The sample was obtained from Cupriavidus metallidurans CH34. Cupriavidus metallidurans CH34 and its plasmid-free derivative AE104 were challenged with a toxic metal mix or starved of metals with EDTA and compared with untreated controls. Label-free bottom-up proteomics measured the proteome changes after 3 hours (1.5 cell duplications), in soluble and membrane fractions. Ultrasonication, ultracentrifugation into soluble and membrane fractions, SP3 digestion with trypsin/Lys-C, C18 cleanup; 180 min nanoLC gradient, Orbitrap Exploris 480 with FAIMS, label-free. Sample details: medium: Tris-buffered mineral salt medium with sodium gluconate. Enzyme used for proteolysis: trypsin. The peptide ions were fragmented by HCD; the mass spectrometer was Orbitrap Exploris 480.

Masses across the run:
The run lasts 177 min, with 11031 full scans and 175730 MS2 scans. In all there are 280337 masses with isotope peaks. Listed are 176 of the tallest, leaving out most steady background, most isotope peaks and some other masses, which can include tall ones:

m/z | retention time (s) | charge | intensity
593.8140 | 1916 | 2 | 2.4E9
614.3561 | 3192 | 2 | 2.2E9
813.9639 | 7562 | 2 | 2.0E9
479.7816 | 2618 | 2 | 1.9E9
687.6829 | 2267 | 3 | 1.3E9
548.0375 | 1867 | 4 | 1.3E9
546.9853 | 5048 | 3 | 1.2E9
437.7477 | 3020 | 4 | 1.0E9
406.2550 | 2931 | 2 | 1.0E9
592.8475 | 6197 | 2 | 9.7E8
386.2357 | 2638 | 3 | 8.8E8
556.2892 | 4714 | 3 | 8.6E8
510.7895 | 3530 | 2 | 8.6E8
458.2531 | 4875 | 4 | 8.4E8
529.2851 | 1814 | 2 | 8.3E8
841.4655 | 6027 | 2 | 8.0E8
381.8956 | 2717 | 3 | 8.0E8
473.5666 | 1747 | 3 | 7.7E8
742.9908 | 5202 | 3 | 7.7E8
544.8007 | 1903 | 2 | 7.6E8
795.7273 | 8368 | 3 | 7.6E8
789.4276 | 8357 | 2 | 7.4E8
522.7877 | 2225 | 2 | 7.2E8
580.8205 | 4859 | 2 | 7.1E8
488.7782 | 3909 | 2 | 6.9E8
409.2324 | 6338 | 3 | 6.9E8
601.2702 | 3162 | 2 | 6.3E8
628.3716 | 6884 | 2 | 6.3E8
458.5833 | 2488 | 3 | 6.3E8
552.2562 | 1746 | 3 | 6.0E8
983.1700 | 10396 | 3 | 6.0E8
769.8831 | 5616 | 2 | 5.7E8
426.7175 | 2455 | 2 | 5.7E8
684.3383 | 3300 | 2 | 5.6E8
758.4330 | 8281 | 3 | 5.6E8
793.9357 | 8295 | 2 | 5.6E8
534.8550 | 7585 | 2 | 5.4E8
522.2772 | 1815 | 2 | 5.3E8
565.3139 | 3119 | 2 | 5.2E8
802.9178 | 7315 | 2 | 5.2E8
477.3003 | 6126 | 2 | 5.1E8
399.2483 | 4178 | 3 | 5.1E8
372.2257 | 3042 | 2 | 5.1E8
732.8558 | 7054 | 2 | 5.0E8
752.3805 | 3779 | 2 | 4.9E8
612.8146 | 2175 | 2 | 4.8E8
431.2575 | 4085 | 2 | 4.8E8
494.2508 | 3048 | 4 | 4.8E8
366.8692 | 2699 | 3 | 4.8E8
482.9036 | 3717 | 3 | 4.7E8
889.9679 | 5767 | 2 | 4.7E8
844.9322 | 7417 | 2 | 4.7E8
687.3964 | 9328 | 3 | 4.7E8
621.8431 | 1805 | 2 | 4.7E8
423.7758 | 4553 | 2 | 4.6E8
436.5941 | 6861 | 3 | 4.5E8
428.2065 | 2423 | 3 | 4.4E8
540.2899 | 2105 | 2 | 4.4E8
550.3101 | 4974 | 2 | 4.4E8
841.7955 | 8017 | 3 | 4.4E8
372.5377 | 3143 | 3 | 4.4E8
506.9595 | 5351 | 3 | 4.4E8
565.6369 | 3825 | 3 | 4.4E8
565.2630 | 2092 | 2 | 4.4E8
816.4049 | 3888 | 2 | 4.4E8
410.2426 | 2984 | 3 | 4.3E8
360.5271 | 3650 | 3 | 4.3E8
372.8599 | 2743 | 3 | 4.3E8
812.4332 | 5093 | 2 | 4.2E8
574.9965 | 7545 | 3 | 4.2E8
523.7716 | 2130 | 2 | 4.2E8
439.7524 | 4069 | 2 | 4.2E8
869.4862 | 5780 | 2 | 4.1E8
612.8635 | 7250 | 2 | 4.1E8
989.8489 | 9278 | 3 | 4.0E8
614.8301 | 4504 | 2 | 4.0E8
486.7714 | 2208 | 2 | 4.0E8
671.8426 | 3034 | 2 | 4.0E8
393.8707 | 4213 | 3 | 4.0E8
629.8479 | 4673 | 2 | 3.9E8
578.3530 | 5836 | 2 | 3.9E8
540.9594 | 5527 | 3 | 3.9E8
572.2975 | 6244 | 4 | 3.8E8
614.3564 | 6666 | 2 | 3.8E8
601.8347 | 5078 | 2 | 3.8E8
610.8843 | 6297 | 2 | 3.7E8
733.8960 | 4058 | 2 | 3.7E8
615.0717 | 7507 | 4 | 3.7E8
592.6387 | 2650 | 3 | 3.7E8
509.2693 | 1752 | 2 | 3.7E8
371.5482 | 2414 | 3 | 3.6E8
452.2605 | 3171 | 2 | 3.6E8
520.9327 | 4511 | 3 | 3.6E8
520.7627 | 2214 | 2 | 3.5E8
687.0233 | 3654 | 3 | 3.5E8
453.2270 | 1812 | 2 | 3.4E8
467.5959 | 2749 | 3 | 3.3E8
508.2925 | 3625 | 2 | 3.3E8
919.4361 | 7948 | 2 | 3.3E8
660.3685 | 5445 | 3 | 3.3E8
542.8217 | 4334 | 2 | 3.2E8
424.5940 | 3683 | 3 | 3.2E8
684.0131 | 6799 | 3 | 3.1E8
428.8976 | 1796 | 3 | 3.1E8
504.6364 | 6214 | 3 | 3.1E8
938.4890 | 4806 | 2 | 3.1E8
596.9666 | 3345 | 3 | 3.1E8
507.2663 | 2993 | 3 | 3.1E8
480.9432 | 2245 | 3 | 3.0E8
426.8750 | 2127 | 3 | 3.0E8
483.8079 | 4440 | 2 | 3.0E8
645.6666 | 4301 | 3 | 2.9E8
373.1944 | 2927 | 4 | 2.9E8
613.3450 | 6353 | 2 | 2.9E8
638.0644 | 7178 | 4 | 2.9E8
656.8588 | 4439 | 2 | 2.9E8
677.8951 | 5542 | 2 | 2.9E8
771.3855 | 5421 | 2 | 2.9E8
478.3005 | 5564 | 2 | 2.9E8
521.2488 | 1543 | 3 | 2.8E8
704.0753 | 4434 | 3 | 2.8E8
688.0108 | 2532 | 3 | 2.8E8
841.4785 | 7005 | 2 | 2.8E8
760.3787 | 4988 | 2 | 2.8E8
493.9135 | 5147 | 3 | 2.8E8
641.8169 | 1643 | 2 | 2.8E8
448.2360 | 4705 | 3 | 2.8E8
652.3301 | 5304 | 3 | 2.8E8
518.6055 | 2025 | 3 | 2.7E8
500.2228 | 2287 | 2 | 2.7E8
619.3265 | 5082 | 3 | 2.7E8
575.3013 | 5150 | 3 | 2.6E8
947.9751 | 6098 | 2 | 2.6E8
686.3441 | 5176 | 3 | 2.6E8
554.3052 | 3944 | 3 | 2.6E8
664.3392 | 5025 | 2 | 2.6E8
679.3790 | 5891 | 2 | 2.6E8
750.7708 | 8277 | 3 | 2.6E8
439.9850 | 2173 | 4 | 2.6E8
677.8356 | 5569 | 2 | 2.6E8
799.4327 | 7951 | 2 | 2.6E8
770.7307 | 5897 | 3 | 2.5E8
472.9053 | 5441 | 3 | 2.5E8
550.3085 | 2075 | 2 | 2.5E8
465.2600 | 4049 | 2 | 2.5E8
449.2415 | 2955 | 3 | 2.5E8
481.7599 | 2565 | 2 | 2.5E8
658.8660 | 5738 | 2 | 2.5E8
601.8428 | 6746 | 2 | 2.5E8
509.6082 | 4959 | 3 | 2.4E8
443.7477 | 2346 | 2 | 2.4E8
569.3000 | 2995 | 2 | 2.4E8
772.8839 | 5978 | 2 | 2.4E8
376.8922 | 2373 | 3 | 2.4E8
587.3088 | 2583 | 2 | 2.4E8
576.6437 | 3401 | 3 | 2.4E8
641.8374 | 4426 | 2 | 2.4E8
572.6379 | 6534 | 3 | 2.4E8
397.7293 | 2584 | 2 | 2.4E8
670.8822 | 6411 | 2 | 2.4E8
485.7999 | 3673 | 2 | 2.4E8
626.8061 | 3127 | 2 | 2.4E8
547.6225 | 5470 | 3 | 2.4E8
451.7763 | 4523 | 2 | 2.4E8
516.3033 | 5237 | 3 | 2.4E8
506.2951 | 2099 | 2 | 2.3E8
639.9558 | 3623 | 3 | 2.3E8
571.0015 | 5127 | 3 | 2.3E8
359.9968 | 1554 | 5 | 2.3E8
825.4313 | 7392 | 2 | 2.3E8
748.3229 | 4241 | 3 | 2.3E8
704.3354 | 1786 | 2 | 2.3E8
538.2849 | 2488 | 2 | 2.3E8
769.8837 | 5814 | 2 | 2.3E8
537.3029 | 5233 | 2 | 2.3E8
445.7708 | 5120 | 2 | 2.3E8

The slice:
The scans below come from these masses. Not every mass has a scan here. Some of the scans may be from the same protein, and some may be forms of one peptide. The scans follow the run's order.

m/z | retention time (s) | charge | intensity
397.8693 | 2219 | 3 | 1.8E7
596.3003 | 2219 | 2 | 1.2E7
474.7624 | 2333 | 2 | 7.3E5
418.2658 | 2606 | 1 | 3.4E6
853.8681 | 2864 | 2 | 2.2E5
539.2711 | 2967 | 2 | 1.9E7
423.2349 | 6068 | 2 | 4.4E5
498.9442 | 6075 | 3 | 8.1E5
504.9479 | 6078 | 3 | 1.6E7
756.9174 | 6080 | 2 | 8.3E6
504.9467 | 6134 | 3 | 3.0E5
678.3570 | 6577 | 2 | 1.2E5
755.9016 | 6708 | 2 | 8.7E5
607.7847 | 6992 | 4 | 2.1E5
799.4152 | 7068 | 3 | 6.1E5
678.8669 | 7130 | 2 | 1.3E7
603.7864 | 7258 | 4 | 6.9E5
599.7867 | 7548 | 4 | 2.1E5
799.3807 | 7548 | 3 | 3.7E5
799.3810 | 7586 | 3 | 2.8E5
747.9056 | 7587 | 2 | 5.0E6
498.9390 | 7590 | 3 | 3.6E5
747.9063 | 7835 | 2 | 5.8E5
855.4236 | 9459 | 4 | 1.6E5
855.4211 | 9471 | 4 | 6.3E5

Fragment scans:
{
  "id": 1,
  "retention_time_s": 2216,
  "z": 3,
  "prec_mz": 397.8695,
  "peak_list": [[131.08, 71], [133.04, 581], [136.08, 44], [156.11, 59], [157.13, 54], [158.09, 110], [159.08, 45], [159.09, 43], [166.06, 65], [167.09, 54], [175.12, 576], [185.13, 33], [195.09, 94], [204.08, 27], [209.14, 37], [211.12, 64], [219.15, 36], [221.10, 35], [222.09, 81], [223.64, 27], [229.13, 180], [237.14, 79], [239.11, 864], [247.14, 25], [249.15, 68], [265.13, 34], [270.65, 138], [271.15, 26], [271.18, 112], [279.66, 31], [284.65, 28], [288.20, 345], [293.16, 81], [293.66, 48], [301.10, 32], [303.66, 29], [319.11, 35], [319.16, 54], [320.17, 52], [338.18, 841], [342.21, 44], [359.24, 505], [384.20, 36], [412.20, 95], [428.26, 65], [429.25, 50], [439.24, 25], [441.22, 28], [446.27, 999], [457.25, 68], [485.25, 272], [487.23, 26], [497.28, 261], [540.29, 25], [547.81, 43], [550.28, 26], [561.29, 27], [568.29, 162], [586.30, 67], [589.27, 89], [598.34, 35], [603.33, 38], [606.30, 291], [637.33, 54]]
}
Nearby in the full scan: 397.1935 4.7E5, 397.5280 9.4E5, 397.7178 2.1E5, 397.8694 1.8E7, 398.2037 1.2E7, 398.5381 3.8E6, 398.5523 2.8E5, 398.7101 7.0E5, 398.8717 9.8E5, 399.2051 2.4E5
Likeliest peptide: THVFTC[Carbamidomethyl]SALR
ID confidence: 0.99
Matched peaks: 175.12: y1; 288.20: y2; 359.24: y3; 446.27: y4; 223.64: y4 2+; 606.30: y5; 303.66: y5 2+; 239.11: b2; 338.18: b3; 485.25: b4; 586.30: b5; 158.09: y1-NH3; 271.18: y2-NH3; 342.21: y3-NH3; 428.26: y4-H2O; 429.25: y4-NH3; 589.27: y5-NH3; 221.10: b2-H2O; 320.17: b3-H2O; 568.29: b5-H2O; 284.65: b5-H2O 2+; 211.12: a2; 457.25: a4; 131.08: SA-CO internal; 157.13: AL-CO internal; 159.08: SA internal; 185.13: AL internal; 209.14: HV-CO internal; 219.15: VF-CO internal; 237.14: HV internal; 247.14: VF internal; 301.10: C[Carbamidomethyl]SA-H2O internal; 319.11: C[Carbamidomethyl]SA internal; 384.20: HVF internal; 133.04: imm C(cam)

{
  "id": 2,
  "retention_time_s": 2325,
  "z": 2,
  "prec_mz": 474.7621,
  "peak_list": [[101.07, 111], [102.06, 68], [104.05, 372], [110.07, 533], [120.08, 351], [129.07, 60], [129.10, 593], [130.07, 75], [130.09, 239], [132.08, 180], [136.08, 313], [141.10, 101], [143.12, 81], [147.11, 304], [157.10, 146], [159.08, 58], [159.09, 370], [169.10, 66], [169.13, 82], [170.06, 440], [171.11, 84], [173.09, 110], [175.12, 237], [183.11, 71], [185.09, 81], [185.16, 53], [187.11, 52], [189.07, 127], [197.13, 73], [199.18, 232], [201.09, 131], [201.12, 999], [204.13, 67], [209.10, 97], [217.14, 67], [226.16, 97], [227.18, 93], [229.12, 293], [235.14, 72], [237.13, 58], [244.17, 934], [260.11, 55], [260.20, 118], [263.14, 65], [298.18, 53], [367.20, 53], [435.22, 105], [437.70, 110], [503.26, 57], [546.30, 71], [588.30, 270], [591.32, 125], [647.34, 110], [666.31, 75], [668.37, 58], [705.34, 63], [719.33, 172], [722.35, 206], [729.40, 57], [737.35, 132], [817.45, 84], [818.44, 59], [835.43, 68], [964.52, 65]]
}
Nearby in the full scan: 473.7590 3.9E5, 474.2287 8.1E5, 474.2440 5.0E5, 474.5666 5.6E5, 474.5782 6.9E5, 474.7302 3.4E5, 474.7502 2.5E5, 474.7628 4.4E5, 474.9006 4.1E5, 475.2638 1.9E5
Likeliest peptide: ILMGVSGSGK
ID confidence: 0.90
Matched peaks: 147.11: y1; 204.13: y2; 435.22: y5; 591.32: y7; 722.35: y8; 835.43: y9; 227.18: b2; 129.10: y1-H2O; 130.09: y1-NH3; 187.11: y2-NH3; 199.18: a2; 104.05: imm M

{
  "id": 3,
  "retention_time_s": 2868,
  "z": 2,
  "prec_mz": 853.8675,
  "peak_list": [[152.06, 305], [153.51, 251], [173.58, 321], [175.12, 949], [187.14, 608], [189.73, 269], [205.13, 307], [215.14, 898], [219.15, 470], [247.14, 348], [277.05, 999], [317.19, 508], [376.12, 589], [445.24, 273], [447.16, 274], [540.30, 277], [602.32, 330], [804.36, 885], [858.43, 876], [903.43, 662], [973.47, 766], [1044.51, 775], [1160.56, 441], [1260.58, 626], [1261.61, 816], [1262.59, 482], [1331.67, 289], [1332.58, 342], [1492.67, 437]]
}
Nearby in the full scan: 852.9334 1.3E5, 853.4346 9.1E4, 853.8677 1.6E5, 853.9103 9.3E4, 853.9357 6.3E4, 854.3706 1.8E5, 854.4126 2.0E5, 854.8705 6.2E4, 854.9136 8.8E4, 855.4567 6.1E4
Likeliest peptide: unidentified

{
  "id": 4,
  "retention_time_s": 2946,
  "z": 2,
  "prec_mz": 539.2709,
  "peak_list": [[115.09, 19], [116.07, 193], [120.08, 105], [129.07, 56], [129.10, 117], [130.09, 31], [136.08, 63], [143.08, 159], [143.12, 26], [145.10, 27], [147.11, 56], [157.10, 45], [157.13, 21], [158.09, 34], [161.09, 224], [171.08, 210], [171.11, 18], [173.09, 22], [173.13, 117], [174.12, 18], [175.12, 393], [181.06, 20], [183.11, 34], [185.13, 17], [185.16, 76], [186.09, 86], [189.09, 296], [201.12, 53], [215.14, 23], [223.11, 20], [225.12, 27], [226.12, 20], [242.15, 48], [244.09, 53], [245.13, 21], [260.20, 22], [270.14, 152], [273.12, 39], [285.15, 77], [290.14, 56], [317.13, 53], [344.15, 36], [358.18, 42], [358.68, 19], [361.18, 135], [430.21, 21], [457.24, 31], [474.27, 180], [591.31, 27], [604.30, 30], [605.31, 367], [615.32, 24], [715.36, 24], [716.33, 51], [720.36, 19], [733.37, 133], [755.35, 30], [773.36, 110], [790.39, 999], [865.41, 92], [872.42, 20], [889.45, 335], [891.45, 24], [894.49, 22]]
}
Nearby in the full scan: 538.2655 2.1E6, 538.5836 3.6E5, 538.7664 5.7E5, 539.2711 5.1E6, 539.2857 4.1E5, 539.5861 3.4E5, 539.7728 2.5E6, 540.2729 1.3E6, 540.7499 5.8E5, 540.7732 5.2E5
Likeliest peptide: STVGQMLADR
ID confidence: 0.99
Matched peaks: 175.12: y1; 290.14: y2; 361.18: y3; 474.27: y4; 605.31: y5; 733.37: y6; 790.39: y7; 889.45: y8; 189.09: b2; 158.09: y1-NH3; 273.12: y2-NH3; 344.15: y3-NH3; 457.24: y4-NH3; 715.36: y6-H2O; 716.33: y6-NH3; 358.18: y6-H2O 2+; 773.36: y7-NH3; 872.42: y8-NH3; 171.08: b2-H2O; 270.14: b3-H2O; 161.09: a2; 129.10: VG-CO internal; 157.10: VG internal; 157.13: LA-CO internal; 173.13: TV-CO internal; 183.11: TV-H2O internal; 185.13: LA internal; 186.09: GQ internal; 201.12: TV internal; 245.13: ML internal; 285.15: VGQ internal; 317.13: GQM internal; 430.21: GQML internal

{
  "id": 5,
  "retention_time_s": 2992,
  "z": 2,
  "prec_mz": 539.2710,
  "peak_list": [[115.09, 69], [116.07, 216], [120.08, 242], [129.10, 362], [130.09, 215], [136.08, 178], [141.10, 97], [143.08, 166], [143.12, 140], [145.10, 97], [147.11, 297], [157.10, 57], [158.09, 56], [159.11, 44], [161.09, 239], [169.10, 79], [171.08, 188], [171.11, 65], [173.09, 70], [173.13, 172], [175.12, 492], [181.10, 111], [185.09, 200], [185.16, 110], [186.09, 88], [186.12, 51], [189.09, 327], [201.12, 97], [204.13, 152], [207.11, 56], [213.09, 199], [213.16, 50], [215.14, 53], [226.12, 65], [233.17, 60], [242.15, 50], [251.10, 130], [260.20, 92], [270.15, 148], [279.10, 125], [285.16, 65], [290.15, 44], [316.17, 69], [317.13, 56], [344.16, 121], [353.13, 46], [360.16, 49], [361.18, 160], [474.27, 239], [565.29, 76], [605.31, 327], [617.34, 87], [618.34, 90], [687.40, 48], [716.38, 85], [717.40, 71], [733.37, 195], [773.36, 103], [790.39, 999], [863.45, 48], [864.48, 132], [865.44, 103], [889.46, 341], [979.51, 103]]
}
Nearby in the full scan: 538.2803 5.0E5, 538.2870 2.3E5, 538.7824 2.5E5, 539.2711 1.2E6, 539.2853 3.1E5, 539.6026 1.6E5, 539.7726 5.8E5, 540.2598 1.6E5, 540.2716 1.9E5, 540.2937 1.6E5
Same precursor as scan 4. The peaks in common include scan 4's y1, y2, y3, y4, y5, y6, y7 and y8.
Likeliest peptide: STVGQMLADR
ID confidence: 0.99
Matched peaks: 175.12: y1; 290.15: y2; 361.18: y3; 474.27: y4; 605.31: y5; 733.37: y6; 790.39: y7; 889.46: y8; 189.09: b2; 158.09: y1-NH3; 344.16: y3-NH3; 773.36: y7-NH3; 171.08: b2-H2O; 270.15: b3-H2O; 161.09: a2; 129.10: VG-CO internal; 157.10: VG internal; 173.13: TV-CO internal; 186.09: GQ internal; 201.12: TV internal; 285.16: VGQ internal; 316.17: MLA internal; 317.13: GQM internal

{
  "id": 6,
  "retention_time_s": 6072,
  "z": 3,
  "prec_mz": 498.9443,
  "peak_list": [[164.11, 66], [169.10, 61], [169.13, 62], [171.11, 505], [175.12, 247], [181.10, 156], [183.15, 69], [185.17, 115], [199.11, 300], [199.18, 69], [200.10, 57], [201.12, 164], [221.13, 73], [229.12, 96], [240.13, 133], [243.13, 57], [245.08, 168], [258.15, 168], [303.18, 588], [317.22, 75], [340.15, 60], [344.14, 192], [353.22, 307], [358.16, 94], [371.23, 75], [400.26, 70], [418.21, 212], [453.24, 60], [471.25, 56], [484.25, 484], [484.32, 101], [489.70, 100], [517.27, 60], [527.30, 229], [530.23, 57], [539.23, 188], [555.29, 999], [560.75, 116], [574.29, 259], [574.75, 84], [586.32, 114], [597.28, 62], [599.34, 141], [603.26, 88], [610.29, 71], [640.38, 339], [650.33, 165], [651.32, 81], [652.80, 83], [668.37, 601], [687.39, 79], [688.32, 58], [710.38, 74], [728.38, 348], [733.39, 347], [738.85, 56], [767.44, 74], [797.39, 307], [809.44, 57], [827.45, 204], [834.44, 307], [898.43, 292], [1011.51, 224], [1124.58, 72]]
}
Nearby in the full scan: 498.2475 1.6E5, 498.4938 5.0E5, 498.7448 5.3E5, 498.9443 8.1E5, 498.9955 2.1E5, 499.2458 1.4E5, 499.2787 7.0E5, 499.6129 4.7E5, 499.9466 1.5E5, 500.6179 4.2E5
Likeliest peptide: RTPEALVEDILE[Dehydrated]K
ID confidence: 0.90
Matched peaks: 258.15: y2; 371.23: y3; 484.32: y4; 599.34: y5; 728.38: y6; 827.45: y7; 484.25: b4; 555.29: b5; 668.37: b6; 767.44: b7; 1011.51: b9; 1124.58: b10; 240.13: y2-H2O; 353.22: y3-H2O; 710.38: y6-H2O; 809.44: y7-H2O; 527.30: a5; 640.38: a6; 340.15: EDI-H2O internal; 344.14: VED internal; 358.16: EDI internal; 453.24: DILE[Dehydrated] internal; 471.25: EDIL internal

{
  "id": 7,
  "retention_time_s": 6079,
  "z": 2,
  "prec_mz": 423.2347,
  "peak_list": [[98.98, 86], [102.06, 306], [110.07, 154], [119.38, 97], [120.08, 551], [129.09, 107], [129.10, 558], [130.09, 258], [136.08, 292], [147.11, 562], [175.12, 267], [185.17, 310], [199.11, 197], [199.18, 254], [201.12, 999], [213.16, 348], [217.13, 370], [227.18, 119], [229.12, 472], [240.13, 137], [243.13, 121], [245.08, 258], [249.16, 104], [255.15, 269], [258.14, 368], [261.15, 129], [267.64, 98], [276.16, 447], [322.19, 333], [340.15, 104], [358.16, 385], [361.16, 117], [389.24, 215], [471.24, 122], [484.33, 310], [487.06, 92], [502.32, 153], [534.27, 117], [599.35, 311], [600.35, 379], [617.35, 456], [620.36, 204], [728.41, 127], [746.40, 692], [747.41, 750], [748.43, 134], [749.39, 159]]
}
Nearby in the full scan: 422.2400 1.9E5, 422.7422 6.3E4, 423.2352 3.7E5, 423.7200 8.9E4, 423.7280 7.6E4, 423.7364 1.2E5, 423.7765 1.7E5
Likeliest peptide: VEDILEK
ID confidence: 0.99
Matched peaks: 147.11: y1; 276.16: y2; 389.24: y3; 502.32: y4; 617.35: y5; 746.40: y6; 229.12: b2; 129.10: y1-H2O; 130.09: y1-NH3; 258.14: y2-H2O; 599.35: y5-H2O; 201.12: a2; 340.15: EDI-H2O internal; 358.16: EDI internal; 471.24: EDIL internal; 102.06: imm E

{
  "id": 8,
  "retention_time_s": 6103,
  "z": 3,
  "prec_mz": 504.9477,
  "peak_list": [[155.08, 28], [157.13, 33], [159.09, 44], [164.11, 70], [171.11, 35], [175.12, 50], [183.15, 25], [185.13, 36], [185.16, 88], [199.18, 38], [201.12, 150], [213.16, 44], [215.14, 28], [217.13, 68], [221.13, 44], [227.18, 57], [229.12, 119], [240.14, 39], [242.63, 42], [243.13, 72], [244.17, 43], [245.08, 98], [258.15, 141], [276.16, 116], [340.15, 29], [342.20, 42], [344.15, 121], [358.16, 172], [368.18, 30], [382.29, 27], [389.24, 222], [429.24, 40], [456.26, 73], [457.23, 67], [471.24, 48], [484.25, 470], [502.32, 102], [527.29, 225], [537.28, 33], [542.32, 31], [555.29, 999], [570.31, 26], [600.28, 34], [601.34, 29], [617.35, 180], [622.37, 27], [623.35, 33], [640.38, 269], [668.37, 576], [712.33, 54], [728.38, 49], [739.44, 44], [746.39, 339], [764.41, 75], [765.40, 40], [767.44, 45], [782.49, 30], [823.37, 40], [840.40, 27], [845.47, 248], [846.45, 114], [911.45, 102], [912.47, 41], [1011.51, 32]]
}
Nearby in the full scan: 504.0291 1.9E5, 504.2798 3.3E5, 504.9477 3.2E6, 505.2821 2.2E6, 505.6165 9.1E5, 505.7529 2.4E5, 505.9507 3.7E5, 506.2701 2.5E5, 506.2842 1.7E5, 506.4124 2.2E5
Against scan 6, this peptide measures about 18.01 Da heavier. The peaks in common include scan 6's b4, b5, b6, b7 and b9. Shifted by that mass: that scan's y2 to 276.16, y3 to 389.24, y4 to 502.32, y5 to 617.35, y6 to 746.39.
Likeliest peptide: RTPEALVEDILEK
ID confidence: 0.99
Matched peaks: 276.16: y2; 389.24: y3; 502.32: y4; 617.35: y5; 746.39: y6; 845.47: y7; 484.25: b4; 242.63: b4 2+; 555.29: b5; 668.37: b6; 767.44: b7; 1011.51: b9; 258.15: y2-H2O; 728.38: y6-H2O; 537.28: b5-H2O; 456.26: a4; 527.29: a5; 640.38: a6; 157.13: AL-CO internal; 185.13: AL internal; 185.16: LV-CO internal; 199.18: IL-CO internal; 201.12: VE-CO internal; 213.16: LV internal; 215.14: LE-CO internal; 227.18: IL internal; 229.12: VE internal; 243.13: LE internal; 245.08: ED internal; 340.15: EDI-H2O internal; 342.20: LVE internal; 344.15: VED internal; 358.16: EDI internal; 457.23: LVED internal; 471.24: EDIL internal

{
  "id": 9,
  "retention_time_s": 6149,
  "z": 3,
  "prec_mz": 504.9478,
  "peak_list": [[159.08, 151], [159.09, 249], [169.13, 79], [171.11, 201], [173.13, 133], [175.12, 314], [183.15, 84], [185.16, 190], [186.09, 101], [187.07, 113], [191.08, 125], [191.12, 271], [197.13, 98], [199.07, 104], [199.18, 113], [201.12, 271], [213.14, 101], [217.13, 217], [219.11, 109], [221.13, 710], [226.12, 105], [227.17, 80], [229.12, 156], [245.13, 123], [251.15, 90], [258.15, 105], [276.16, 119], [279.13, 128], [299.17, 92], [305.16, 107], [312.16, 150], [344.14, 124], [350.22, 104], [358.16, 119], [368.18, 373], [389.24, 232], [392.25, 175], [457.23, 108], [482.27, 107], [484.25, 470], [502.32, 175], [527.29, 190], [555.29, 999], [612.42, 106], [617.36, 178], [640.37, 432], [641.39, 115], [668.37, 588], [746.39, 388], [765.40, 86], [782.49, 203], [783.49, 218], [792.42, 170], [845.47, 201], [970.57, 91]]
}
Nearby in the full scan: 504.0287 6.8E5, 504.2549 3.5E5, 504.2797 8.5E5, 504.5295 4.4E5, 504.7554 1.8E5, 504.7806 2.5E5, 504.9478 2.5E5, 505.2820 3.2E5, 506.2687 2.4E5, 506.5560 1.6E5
Same precursor as scan 8. Shared peaks include scan 8's b5, b6, y2, y3, y4, y5, y6 and y7.
Likeliest peptide: RTPEALVEDILEK
ID confidence: 0.99
Matched peaks: 276.16: y2; 389.24: y3; 502.32: y4; 617.36: y5; 746.39: y6; 845.47: y7; 484.25: b4; 555.29: b5; 668.37: b6; 258.15: y2-H2O; 527.29: a5; 640.37: a6; 344.14: VED internal; 358.16: EDI internal

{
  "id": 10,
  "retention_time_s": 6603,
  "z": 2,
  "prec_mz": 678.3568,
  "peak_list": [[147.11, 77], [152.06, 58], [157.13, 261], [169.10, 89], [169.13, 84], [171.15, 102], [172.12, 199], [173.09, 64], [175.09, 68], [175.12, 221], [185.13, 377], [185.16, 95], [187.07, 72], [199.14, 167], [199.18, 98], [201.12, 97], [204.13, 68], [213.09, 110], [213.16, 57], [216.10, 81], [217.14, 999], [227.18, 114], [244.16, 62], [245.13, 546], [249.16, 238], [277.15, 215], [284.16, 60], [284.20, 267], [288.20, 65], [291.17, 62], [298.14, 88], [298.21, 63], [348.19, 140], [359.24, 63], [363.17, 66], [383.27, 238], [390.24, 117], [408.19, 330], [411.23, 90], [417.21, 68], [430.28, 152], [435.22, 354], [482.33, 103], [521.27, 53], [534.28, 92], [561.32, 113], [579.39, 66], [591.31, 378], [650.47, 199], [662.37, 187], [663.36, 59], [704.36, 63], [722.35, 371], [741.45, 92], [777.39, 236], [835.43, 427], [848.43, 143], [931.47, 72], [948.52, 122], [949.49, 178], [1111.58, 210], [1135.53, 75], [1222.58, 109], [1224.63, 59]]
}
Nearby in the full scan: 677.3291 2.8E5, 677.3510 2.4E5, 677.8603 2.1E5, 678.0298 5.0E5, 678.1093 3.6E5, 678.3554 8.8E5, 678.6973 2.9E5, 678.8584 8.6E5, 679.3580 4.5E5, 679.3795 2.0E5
Relative to scan 2, this peptide measures about 407.19 Da heavier. Shared peaks include that scan's y1, y2, y5, y7, y8 and y9.
Likeliest peptide: MIYILMGVSGSGK
ID confidence: 0.99
Matched peaks: 147.11: y1; 204.13: y2; 291.17: y3; 348.19: y4; 435.22: y5; 534.28: y6; 591.31: y7; 722.35: y8; 835.43: y9; 948.52: y10; 1111.58: y11; 245.13: b2; 408.19: b3; 521.27: b4; 417.21: y5-H2O; 217.14: a2; 199.18: IL-CO internal; 227.18: IL internal; 249.16: IY-CO internal; 277.15: IY internal; 390.24: IYI internal

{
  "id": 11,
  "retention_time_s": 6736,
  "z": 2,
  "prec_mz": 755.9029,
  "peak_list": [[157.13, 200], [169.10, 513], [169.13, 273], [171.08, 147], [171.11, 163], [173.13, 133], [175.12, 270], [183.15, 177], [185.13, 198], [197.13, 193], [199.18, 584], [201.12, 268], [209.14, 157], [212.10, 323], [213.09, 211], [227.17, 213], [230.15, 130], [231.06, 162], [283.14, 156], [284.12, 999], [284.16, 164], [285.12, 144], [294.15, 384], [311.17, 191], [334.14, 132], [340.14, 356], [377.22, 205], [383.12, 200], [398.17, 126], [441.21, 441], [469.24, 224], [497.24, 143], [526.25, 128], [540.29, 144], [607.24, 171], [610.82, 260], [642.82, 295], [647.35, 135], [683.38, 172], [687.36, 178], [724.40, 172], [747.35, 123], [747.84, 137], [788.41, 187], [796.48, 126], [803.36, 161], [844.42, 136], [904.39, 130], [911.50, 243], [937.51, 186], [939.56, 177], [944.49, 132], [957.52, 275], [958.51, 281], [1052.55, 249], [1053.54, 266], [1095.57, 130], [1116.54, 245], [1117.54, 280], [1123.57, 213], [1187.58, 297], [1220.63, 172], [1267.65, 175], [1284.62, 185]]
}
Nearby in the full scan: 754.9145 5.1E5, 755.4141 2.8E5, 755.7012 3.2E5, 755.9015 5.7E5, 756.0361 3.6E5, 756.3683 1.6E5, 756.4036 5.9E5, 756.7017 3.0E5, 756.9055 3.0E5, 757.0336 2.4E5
Likeliest peptide: LLPADGGVTFVFM[Oxidation]K
ID confidence: 0.99
Matched peaks: 294.15: y2; 441.21: y3; 540.29: y4; 687.36: y5; 788.41: y6; 944.49: y8; 1116.54: y10; 1187.58: y11; 1284.62: y12; 642.82: y12 2+; 227.17: b2; 230.15: y2-CH4SO; 377.22: y3-CH4SO; 724.40: y6-CH4SO; 1052.55: y10-CH4SO; 1220.63: y12-CH4SO; 199.18: a2; 284.12: PAD internal; 398.17: PADGG internal; 497.24: PADGGV internal; 1117.54: y10 isotope

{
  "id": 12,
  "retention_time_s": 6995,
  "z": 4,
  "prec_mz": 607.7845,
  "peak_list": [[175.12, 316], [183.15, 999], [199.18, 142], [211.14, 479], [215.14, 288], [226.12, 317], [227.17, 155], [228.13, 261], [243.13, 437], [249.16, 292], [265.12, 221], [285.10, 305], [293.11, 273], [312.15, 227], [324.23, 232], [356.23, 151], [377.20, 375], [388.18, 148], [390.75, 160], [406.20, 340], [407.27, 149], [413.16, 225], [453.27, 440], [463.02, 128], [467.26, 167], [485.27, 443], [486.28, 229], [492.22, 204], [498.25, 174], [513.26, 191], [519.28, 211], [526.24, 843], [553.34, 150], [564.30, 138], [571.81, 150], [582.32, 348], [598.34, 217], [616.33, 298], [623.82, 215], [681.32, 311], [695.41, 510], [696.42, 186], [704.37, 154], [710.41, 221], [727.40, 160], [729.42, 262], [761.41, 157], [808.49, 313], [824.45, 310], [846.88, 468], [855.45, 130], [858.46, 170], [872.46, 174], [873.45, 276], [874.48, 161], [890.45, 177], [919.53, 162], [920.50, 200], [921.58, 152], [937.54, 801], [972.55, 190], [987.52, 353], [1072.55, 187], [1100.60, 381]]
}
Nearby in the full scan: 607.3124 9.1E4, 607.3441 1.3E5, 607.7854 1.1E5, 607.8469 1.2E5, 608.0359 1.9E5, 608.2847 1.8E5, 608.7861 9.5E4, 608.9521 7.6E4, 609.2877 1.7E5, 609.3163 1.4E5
Likeliest peptide: M[Oxidation]HAGIPLTDDDRWPWLDAM[Oxidation]R
ID confidence: 0.40
Competing matches: M[Oxidation]HAGIPLTDDDRW[Oxidation]PWLDAMR, probability 0.25; M[Oxidation]HAGIPLTDDDRWPW[Oxidation]LDAMR, probability 0.25
Matched peaks under the best match: 175.12: y1; 623.82: y9 2+; 681.32: y10 2+; 846.88: y13 2+; 285.10: b2; 413.16: b4; 526.24: b5; 312.15: b6 2+; 498.25: a5

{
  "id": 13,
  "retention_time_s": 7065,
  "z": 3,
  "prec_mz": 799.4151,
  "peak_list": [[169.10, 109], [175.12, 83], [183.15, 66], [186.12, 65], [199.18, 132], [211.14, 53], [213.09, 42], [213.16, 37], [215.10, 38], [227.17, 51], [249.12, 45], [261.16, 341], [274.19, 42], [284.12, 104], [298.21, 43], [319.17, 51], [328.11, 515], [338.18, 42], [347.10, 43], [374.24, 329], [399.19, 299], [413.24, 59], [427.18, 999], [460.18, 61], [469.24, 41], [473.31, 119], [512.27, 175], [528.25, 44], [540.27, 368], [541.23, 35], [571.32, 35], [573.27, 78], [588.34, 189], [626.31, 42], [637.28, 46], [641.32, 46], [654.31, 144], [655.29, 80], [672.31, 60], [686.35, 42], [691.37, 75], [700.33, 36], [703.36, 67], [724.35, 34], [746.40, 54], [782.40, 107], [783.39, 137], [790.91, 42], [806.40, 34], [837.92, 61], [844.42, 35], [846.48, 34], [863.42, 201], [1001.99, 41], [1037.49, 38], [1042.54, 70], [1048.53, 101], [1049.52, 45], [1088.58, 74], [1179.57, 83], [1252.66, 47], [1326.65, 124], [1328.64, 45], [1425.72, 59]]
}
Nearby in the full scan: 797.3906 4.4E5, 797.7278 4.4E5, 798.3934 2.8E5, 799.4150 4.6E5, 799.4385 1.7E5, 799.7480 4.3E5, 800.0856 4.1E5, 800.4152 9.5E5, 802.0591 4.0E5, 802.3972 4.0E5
Likeliest peptide: LLPADGGVTFVFMK[Carbamidomethyl]GDASTIGSR
ID confidence: 0.40
Matched peaks: 175.12: y1; 319.17: y3; 691.37: y7; 806.40: y8; 863.42: y9; 1048.53: y10; 1179.57: y11; 1326.65: y12; 1425.72: y13; 227.17: b2; 844.42: b16-H2O 2+; 199.18: a2

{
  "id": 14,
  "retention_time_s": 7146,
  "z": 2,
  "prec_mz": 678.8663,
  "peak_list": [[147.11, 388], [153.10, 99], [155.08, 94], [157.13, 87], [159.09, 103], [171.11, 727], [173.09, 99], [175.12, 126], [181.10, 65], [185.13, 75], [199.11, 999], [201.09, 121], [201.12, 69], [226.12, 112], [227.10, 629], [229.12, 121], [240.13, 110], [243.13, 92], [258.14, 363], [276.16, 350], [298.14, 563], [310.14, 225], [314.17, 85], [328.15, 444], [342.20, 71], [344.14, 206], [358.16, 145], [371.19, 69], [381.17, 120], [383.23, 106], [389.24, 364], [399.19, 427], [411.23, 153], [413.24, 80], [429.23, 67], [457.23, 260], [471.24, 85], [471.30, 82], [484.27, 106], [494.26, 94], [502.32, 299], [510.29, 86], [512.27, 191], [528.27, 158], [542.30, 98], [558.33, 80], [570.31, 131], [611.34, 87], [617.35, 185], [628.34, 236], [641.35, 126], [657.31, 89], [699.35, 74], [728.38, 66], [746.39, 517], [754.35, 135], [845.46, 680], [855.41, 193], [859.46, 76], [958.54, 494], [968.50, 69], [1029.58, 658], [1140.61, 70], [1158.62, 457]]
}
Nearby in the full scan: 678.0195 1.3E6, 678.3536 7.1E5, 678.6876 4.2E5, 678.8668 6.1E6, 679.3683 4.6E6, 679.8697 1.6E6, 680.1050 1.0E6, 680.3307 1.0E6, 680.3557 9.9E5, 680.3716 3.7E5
Against scan 8, the neutral mass is about 156.10 Da lighter. The peaks in common include that scan's y2, y3, y4, y5, y6 and y7. Shifted by that mass: scan 8's b4 to 328.15 (b3 here), b5 to 399.19 (b4 here), b6 to 512.27 (b5 here), b7 to 611.34 (b6 here), b9 to 855.41 (b8 here).
Likeliest peptide: TPEALVEDILEK
ID confidence: 0.99
Matched peaks: 147.11: y1; 276.16: y2; 389.24: y3; 502.32: y4; 617.35: y5; 746.39: y6; 845.46: y7; 958.54: y8; 1029.58: y9; 1158.62: y10; 628.34: y11 2+; 199.11: b2; 328.15: b3; 399.19: b4; 512.27: b5; 611.34: b6; 855.41: b8; 968.50: b9; 258.14: y2-H2O; 728.38: y6-H2O; 1140.61: y10-H2O; 181.10: b2-H2O; 310.14: b3-H2O; 381.17: b4-H2O; 494.26: b5-H2O; 171.11: a2; 371.19: a4; 484.27: a5; 157.13: AL-CO internal; 173.09: EA-CO internal; 185.13: AL internal; 201.09: EA internal; 201.12: VE-CO internal; 227.10: PE internal; 229.12: VE internal; 243.13: LE internal; 298.14: PEA internal; 314.17: EAL internal; 342.20: LVE internal; 344.14: VED internal; 358.16: EDI internal; 411.23: PEAL internal; 413.24: EALV internal; 457.23: LVED internal

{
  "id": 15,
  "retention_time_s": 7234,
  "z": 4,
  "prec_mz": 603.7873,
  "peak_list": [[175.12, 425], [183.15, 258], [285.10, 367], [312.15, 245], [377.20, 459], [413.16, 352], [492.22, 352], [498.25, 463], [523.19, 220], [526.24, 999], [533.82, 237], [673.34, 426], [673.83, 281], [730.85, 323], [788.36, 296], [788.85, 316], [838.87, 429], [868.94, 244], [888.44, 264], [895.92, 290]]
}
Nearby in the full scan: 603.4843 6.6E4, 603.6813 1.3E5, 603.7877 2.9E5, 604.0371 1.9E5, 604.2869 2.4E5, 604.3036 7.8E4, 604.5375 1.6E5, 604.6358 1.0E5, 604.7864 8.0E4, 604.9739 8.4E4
Likeliest peptide: M[Oxidation]HAGIPLTDDDRWPWLDAMR
ID confidence: 0.99
Matched peaks: 175.12: y1; 377.20: y3; 492.22: y4; 888.44: y7; 673.34: y10 2+; 730.85: y11 2+; 788.36: y12 2+; 838.87: y13 2+; 285.10: b2; 413.16: b4; 526.24: b5; 312.15: b6 2+; 895.92: b15-NH3 2+; 498.25: a5

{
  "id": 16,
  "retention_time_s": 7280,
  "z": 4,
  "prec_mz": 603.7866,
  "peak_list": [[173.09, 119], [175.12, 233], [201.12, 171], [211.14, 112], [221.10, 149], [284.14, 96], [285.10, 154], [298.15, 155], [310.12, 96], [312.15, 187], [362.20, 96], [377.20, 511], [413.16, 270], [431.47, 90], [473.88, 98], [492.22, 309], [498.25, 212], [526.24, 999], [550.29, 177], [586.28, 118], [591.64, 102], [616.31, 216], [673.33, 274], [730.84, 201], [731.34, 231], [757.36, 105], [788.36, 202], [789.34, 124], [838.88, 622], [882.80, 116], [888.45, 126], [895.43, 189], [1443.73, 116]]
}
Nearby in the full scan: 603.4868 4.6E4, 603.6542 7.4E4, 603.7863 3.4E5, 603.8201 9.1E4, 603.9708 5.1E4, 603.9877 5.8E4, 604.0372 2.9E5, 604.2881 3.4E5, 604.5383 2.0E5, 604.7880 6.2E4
The same precursor as scan 15. The peaks in common include scan 15's y1, y3, y4, y7, y10 2+, y11 2+, y12 2+ and y13 2+.
Likeliest peptide: M[Oxidation]HAGIPLTDDDRWPWLDAMR
ID confidence: 0.99
Matched peaks: 175.12: y1; 377.20: y3; 492.22: y4; 888.45: y7; 673.33: y10 2+; 730.84: y11 2+; 788.36: y12 2+; 838.88: y13 2+; 895.43: y14 2+; 285.10: b2; 413.16: b4; 526.24: b5; 312.15: b6 2+; 221.10: b2-CH4SO; 498.25: a5; 211.14: IP internal; 731.34: y11 2+ isotope

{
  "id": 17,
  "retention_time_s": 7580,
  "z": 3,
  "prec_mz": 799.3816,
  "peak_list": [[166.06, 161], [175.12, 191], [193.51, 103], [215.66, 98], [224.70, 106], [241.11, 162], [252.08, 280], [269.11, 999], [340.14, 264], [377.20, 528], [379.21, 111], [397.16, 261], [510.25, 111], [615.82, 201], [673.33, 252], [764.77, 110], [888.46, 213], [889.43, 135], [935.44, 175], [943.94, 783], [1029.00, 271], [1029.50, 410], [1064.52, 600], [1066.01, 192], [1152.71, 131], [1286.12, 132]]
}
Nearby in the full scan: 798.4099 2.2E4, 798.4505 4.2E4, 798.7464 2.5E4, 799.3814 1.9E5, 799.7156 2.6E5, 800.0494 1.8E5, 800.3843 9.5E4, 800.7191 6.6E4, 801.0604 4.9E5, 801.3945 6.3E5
Compared with scan 16, this peptide measures about 15.99 Da lighter. Recurring here: scan 16's y1, y3, y7 and y10 2+. Moved by the same mass: that scan's b2 to 269.11, b4 to 397.16, b5 to 510.25.
Likeliest peptide: MHAGIPLTDDDRWPWLDAMR
ID confidence: 0.90
Matched peaks: 175.12: y1; 377.20: y3; 888.46: y7; 615.82: y9 2+; 673.33: y10 2+; 943.94: y15 2+; 1029.00: y17 2+; 1064.52: y18 2+; 269.11: b2; 340.14: b3; 397.16: b4; 510.25: b5; 935.44: y15-NH3 2+; 241.11: a2; 379.21: HAGI internal; 1029.50: y17 2+ isotope

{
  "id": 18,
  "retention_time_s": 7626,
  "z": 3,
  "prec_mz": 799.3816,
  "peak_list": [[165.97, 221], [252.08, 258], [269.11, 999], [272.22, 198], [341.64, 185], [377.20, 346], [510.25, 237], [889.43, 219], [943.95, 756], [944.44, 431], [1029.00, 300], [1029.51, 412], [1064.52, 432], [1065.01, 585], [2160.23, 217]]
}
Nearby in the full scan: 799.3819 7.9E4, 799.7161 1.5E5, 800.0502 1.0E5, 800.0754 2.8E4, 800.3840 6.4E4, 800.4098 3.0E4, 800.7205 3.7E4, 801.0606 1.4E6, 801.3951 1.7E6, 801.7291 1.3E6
Same precursor as scan 17. Shared peaks include scan 17's b2, b5, y3, y15 2+, y17 2+ and y18 2+.
Likeliest peptide: MHAGIPLTDDDRWPWLDAMR
ID confidence: 0.60
Matched peaks: 377.20: y3; 943.95: y15 2+; 1029.00: y17 2+; 1064.52: y18 2+; 269.11: b2; 510.25: b5; 944.44: b16-NH3 2+

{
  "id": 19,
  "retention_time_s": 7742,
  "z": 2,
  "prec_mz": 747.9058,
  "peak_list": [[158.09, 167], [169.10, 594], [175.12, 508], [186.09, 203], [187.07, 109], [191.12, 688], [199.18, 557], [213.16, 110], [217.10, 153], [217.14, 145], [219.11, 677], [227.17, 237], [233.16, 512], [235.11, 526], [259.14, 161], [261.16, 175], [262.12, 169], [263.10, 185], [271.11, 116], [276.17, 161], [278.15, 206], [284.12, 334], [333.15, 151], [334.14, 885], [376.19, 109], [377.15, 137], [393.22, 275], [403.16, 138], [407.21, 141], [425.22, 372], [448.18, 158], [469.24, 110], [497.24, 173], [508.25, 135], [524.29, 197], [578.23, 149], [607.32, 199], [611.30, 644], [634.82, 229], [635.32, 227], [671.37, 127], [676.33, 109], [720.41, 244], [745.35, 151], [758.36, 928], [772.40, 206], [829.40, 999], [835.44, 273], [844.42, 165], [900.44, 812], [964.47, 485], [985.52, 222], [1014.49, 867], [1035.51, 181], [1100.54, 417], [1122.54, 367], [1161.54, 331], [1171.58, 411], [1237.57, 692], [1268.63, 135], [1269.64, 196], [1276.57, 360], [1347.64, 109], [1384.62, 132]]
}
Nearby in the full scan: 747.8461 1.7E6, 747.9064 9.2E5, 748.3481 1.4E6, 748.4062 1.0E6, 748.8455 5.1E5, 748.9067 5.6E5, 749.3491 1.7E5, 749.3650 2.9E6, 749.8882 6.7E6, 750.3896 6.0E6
Relative to scan 11, the neutral mass is about 15.99 Da lighter. Recurring here: scan 11's b2. Shifted by that mass: that scan's y2 to 278.15, y3 to 425.22, y4 to 524.29, y5 to 671.37, y6 to 772.40.
Likeliest peptide: LLPADGGVTFVFMK
ID confidence: 0.99
Matched peaks: 278.15: y2; 425.22: y3; 524.29: y4; 671.37: y5; 772.40: y6; 985.52: y9; 1100.54: y10; 1171.58: y11; 1268.63: y12; 634.82: y12 2+; 227.17: b2; 199.18: a2; 1269.64: y12 isotope
Probably mixed in: FADFNAAFGFMTR, charge 2, m/z 747.85; its peaks: 175.12: y1; 219.11: b2; 276.17: y2; 334.14: b3; 407.21: y3; 611.30: y5; 758.36: y6; 829.40: y7; 900.44: y8; 1014.49: y9; 1161.54: y10; 1276.57: y11

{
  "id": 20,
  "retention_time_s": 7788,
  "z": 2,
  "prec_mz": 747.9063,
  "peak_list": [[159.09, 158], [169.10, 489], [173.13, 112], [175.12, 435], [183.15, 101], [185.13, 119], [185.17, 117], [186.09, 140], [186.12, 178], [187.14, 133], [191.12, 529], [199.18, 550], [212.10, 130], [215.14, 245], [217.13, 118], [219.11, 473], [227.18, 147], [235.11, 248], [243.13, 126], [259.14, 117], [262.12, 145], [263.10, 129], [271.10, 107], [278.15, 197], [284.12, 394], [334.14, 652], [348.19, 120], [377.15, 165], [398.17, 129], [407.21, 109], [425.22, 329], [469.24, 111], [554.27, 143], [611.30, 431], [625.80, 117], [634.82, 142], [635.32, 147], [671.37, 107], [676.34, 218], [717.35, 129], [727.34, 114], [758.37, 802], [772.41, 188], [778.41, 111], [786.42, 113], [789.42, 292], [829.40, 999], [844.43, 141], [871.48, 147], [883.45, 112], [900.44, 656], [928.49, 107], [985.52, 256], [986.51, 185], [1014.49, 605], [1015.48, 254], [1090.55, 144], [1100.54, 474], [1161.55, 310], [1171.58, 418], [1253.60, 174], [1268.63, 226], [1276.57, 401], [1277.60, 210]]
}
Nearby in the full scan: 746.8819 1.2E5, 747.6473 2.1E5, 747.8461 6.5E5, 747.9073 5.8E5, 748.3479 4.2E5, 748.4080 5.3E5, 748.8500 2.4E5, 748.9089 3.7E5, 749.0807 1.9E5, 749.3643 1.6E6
Same precursor as scan 19. The peaks in common include scan 19's y3, y5, y6, y9, y10, y11, y12 and y12 2+.
Likeliest peptide: LLPADGGVTFVFMK
ID confidence: 0.99
Matched peaks: 278.15: y2; 425.22: y3; 671.37: y5; 772.41: y6; 871.48: y7; 928.49: y8; 985.52: y9; 1100.54: y10; 1171.58: y11; 1268.63: y12; 634.82: y12 2+; 227.18: b2; 625.80: y12-H2O 2+; 199.18: a2; 284.12: PAD internal; 348.19: VTF internal; 398.17: PADGG internal; 635.32: y12 2+ isotope
Probably mixed in: FADFNAAFGFMTR, charge 2, m/z 747.85; its peaks: 175.12: y1; 219.11: b2; 334.14: b3; 407.21: y3; 611.30: y5; 758.37: y6; 829.40: y7; 900.44: y8; 1014.49: y9; 1161.55: y10

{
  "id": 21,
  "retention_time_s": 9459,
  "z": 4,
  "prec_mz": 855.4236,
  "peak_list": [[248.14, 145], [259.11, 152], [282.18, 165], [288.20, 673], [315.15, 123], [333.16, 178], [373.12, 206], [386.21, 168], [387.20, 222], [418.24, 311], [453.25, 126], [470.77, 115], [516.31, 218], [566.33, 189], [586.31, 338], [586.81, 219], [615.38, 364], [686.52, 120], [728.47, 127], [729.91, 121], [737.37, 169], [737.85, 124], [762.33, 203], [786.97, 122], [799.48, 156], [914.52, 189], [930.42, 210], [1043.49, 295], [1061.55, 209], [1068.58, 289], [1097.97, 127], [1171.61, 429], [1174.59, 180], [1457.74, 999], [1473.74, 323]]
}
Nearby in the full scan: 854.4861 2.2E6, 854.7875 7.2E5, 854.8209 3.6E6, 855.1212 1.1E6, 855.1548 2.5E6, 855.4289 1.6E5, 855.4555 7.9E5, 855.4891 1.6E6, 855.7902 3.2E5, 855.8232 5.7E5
Likeliest peptide: TDHFFNPALLQSQFETLEEPC[Carbamidomethyl]DALVLDIR
ID confidence: 0.90
Matched peaks: 288.20: y2; 516.31: y4; 615.38: y5; 728.47: y6; 914.52: y8; 1171.61: y10; 586.31: y10 2+; 762.33: b6; 930.42: b8; 1043.49: b9; 282.18: PAL internal

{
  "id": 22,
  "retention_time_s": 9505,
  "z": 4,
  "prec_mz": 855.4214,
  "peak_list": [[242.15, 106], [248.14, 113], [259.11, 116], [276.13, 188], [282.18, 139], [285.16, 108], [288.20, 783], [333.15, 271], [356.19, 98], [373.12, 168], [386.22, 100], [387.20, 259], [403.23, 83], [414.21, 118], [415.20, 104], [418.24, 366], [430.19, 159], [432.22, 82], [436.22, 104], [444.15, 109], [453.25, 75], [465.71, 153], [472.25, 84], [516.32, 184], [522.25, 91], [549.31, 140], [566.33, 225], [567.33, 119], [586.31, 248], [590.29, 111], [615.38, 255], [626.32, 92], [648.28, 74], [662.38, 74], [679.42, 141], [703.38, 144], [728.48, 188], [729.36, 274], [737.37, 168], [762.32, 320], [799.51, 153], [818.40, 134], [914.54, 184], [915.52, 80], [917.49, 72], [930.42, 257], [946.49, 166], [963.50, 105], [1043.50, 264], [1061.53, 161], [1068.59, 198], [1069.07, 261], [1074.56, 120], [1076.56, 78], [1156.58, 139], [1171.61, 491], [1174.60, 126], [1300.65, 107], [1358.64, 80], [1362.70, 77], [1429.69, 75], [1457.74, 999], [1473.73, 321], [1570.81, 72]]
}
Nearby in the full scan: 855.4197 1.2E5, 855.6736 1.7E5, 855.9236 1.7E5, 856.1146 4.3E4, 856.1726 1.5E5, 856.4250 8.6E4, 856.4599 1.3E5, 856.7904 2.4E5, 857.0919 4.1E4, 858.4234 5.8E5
Same precursor as scan 21. The peaks in common include that scan's b8, b9, y2, y4, y5, y8, y10 and y10 2+.
Likeliest peptide: TDHFFNPALLQSQFETLEEPC[Carbamidomethyl]DALVLDIR
ID confidence: 0.99
Matched peaks: 288.20: y2; 403.23: y3; 516.32: y4; 615.38: y5; 799.51: y7; 914.54: y8; 1074.56: y9; 1171.61: y10; 586.31: y10 2+; 1300.65: y11; 1429.69: y12; 648.28: b5; 762.32: b6; 430.19: b7 2+; 930.42: b8; 465.71: b8 2+; 1043.50: b9; 522.25: b9 2+; 1156.58: b10; 282.18: PAL internal; 373.12: PC[Carbamidomethyl]D internal; 444.15: PC[Carbamidomethyl]DA internal

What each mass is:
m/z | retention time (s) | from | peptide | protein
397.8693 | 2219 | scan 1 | THVFTC[Carbamidomethyl]SALR | gntK
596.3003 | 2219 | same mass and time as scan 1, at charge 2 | THVFTC[Carbamidomethyl]SALR | gntK
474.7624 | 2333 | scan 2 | ILMGVSGSGK | gntK
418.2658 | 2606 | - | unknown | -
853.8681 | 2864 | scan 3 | unknown | -
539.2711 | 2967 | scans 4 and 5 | STVGQMLADR | gntK
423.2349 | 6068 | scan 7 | VEDILEK | gntK
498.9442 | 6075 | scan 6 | RTPEALVEDILE[Dehydrated]K | gntK
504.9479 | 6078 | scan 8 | RTPEALVEDILEK | gntK
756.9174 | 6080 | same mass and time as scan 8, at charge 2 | RTPEALVEDILEK | gntK
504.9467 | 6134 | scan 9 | RTPEALVEDILEK | gntK
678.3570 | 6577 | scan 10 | MIYILMGVSGSGK | gntK
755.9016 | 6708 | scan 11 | LLPADGGVTFVFM[Oxidation]K | gntK
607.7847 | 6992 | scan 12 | M[Oxidation]HAGIPLTDDDRWPWLDAM[Oxidation]R (site uncertain) | gntK
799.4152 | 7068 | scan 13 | LLPADGGVTFVFMK[Carbamidomethyl]GDASTIGSR (only a guess) | gntK, if the peptide is right
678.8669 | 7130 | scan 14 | TPEALVEDILEK | gntK
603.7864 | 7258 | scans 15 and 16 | M[Oxidation]HAGIPLTDDDRWPWLDAMR | gntK
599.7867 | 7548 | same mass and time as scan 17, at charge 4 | MHAGIPLTDDDRWPWLDAMR | gntK
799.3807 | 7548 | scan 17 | MHAGIPLTDDDRWPWLDAMR | gntK
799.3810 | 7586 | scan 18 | MHAGIPLTDDDRWPWLDAMR (uncertain) | gntK, if the peptide is right
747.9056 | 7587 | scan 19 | LLPADGGVTFVFMK | gntK
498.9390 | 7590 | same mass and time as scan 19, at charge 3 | LLPADGGVTFVFMK | gntK
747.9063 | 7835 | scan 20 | LLPADGGVTFVFMK | gntK
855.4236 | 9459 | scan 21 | TDHFFNPALLQSQFETLEEPC[Carbamidomethyl]DALVLDIR | gntK
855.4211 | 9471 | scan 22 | TDHFFNPALLQSQFETLEEPC[Carbamidomethyl]DALVLDIR | gntK

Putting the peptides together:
- Scans 1, 2, 4, 5, 6, 7, 8, 9, 10, 11, 12, 14, 15, 16, 17, 19, 20, 21 and 22: 10 peptides of Gluconokinase (gntK, Q1LPJ4). These scans cover residues 1-23, 43-62, 74-83, 90-103 and 117-158 of its 171 residues. Scans 13 and 18 may belong here too.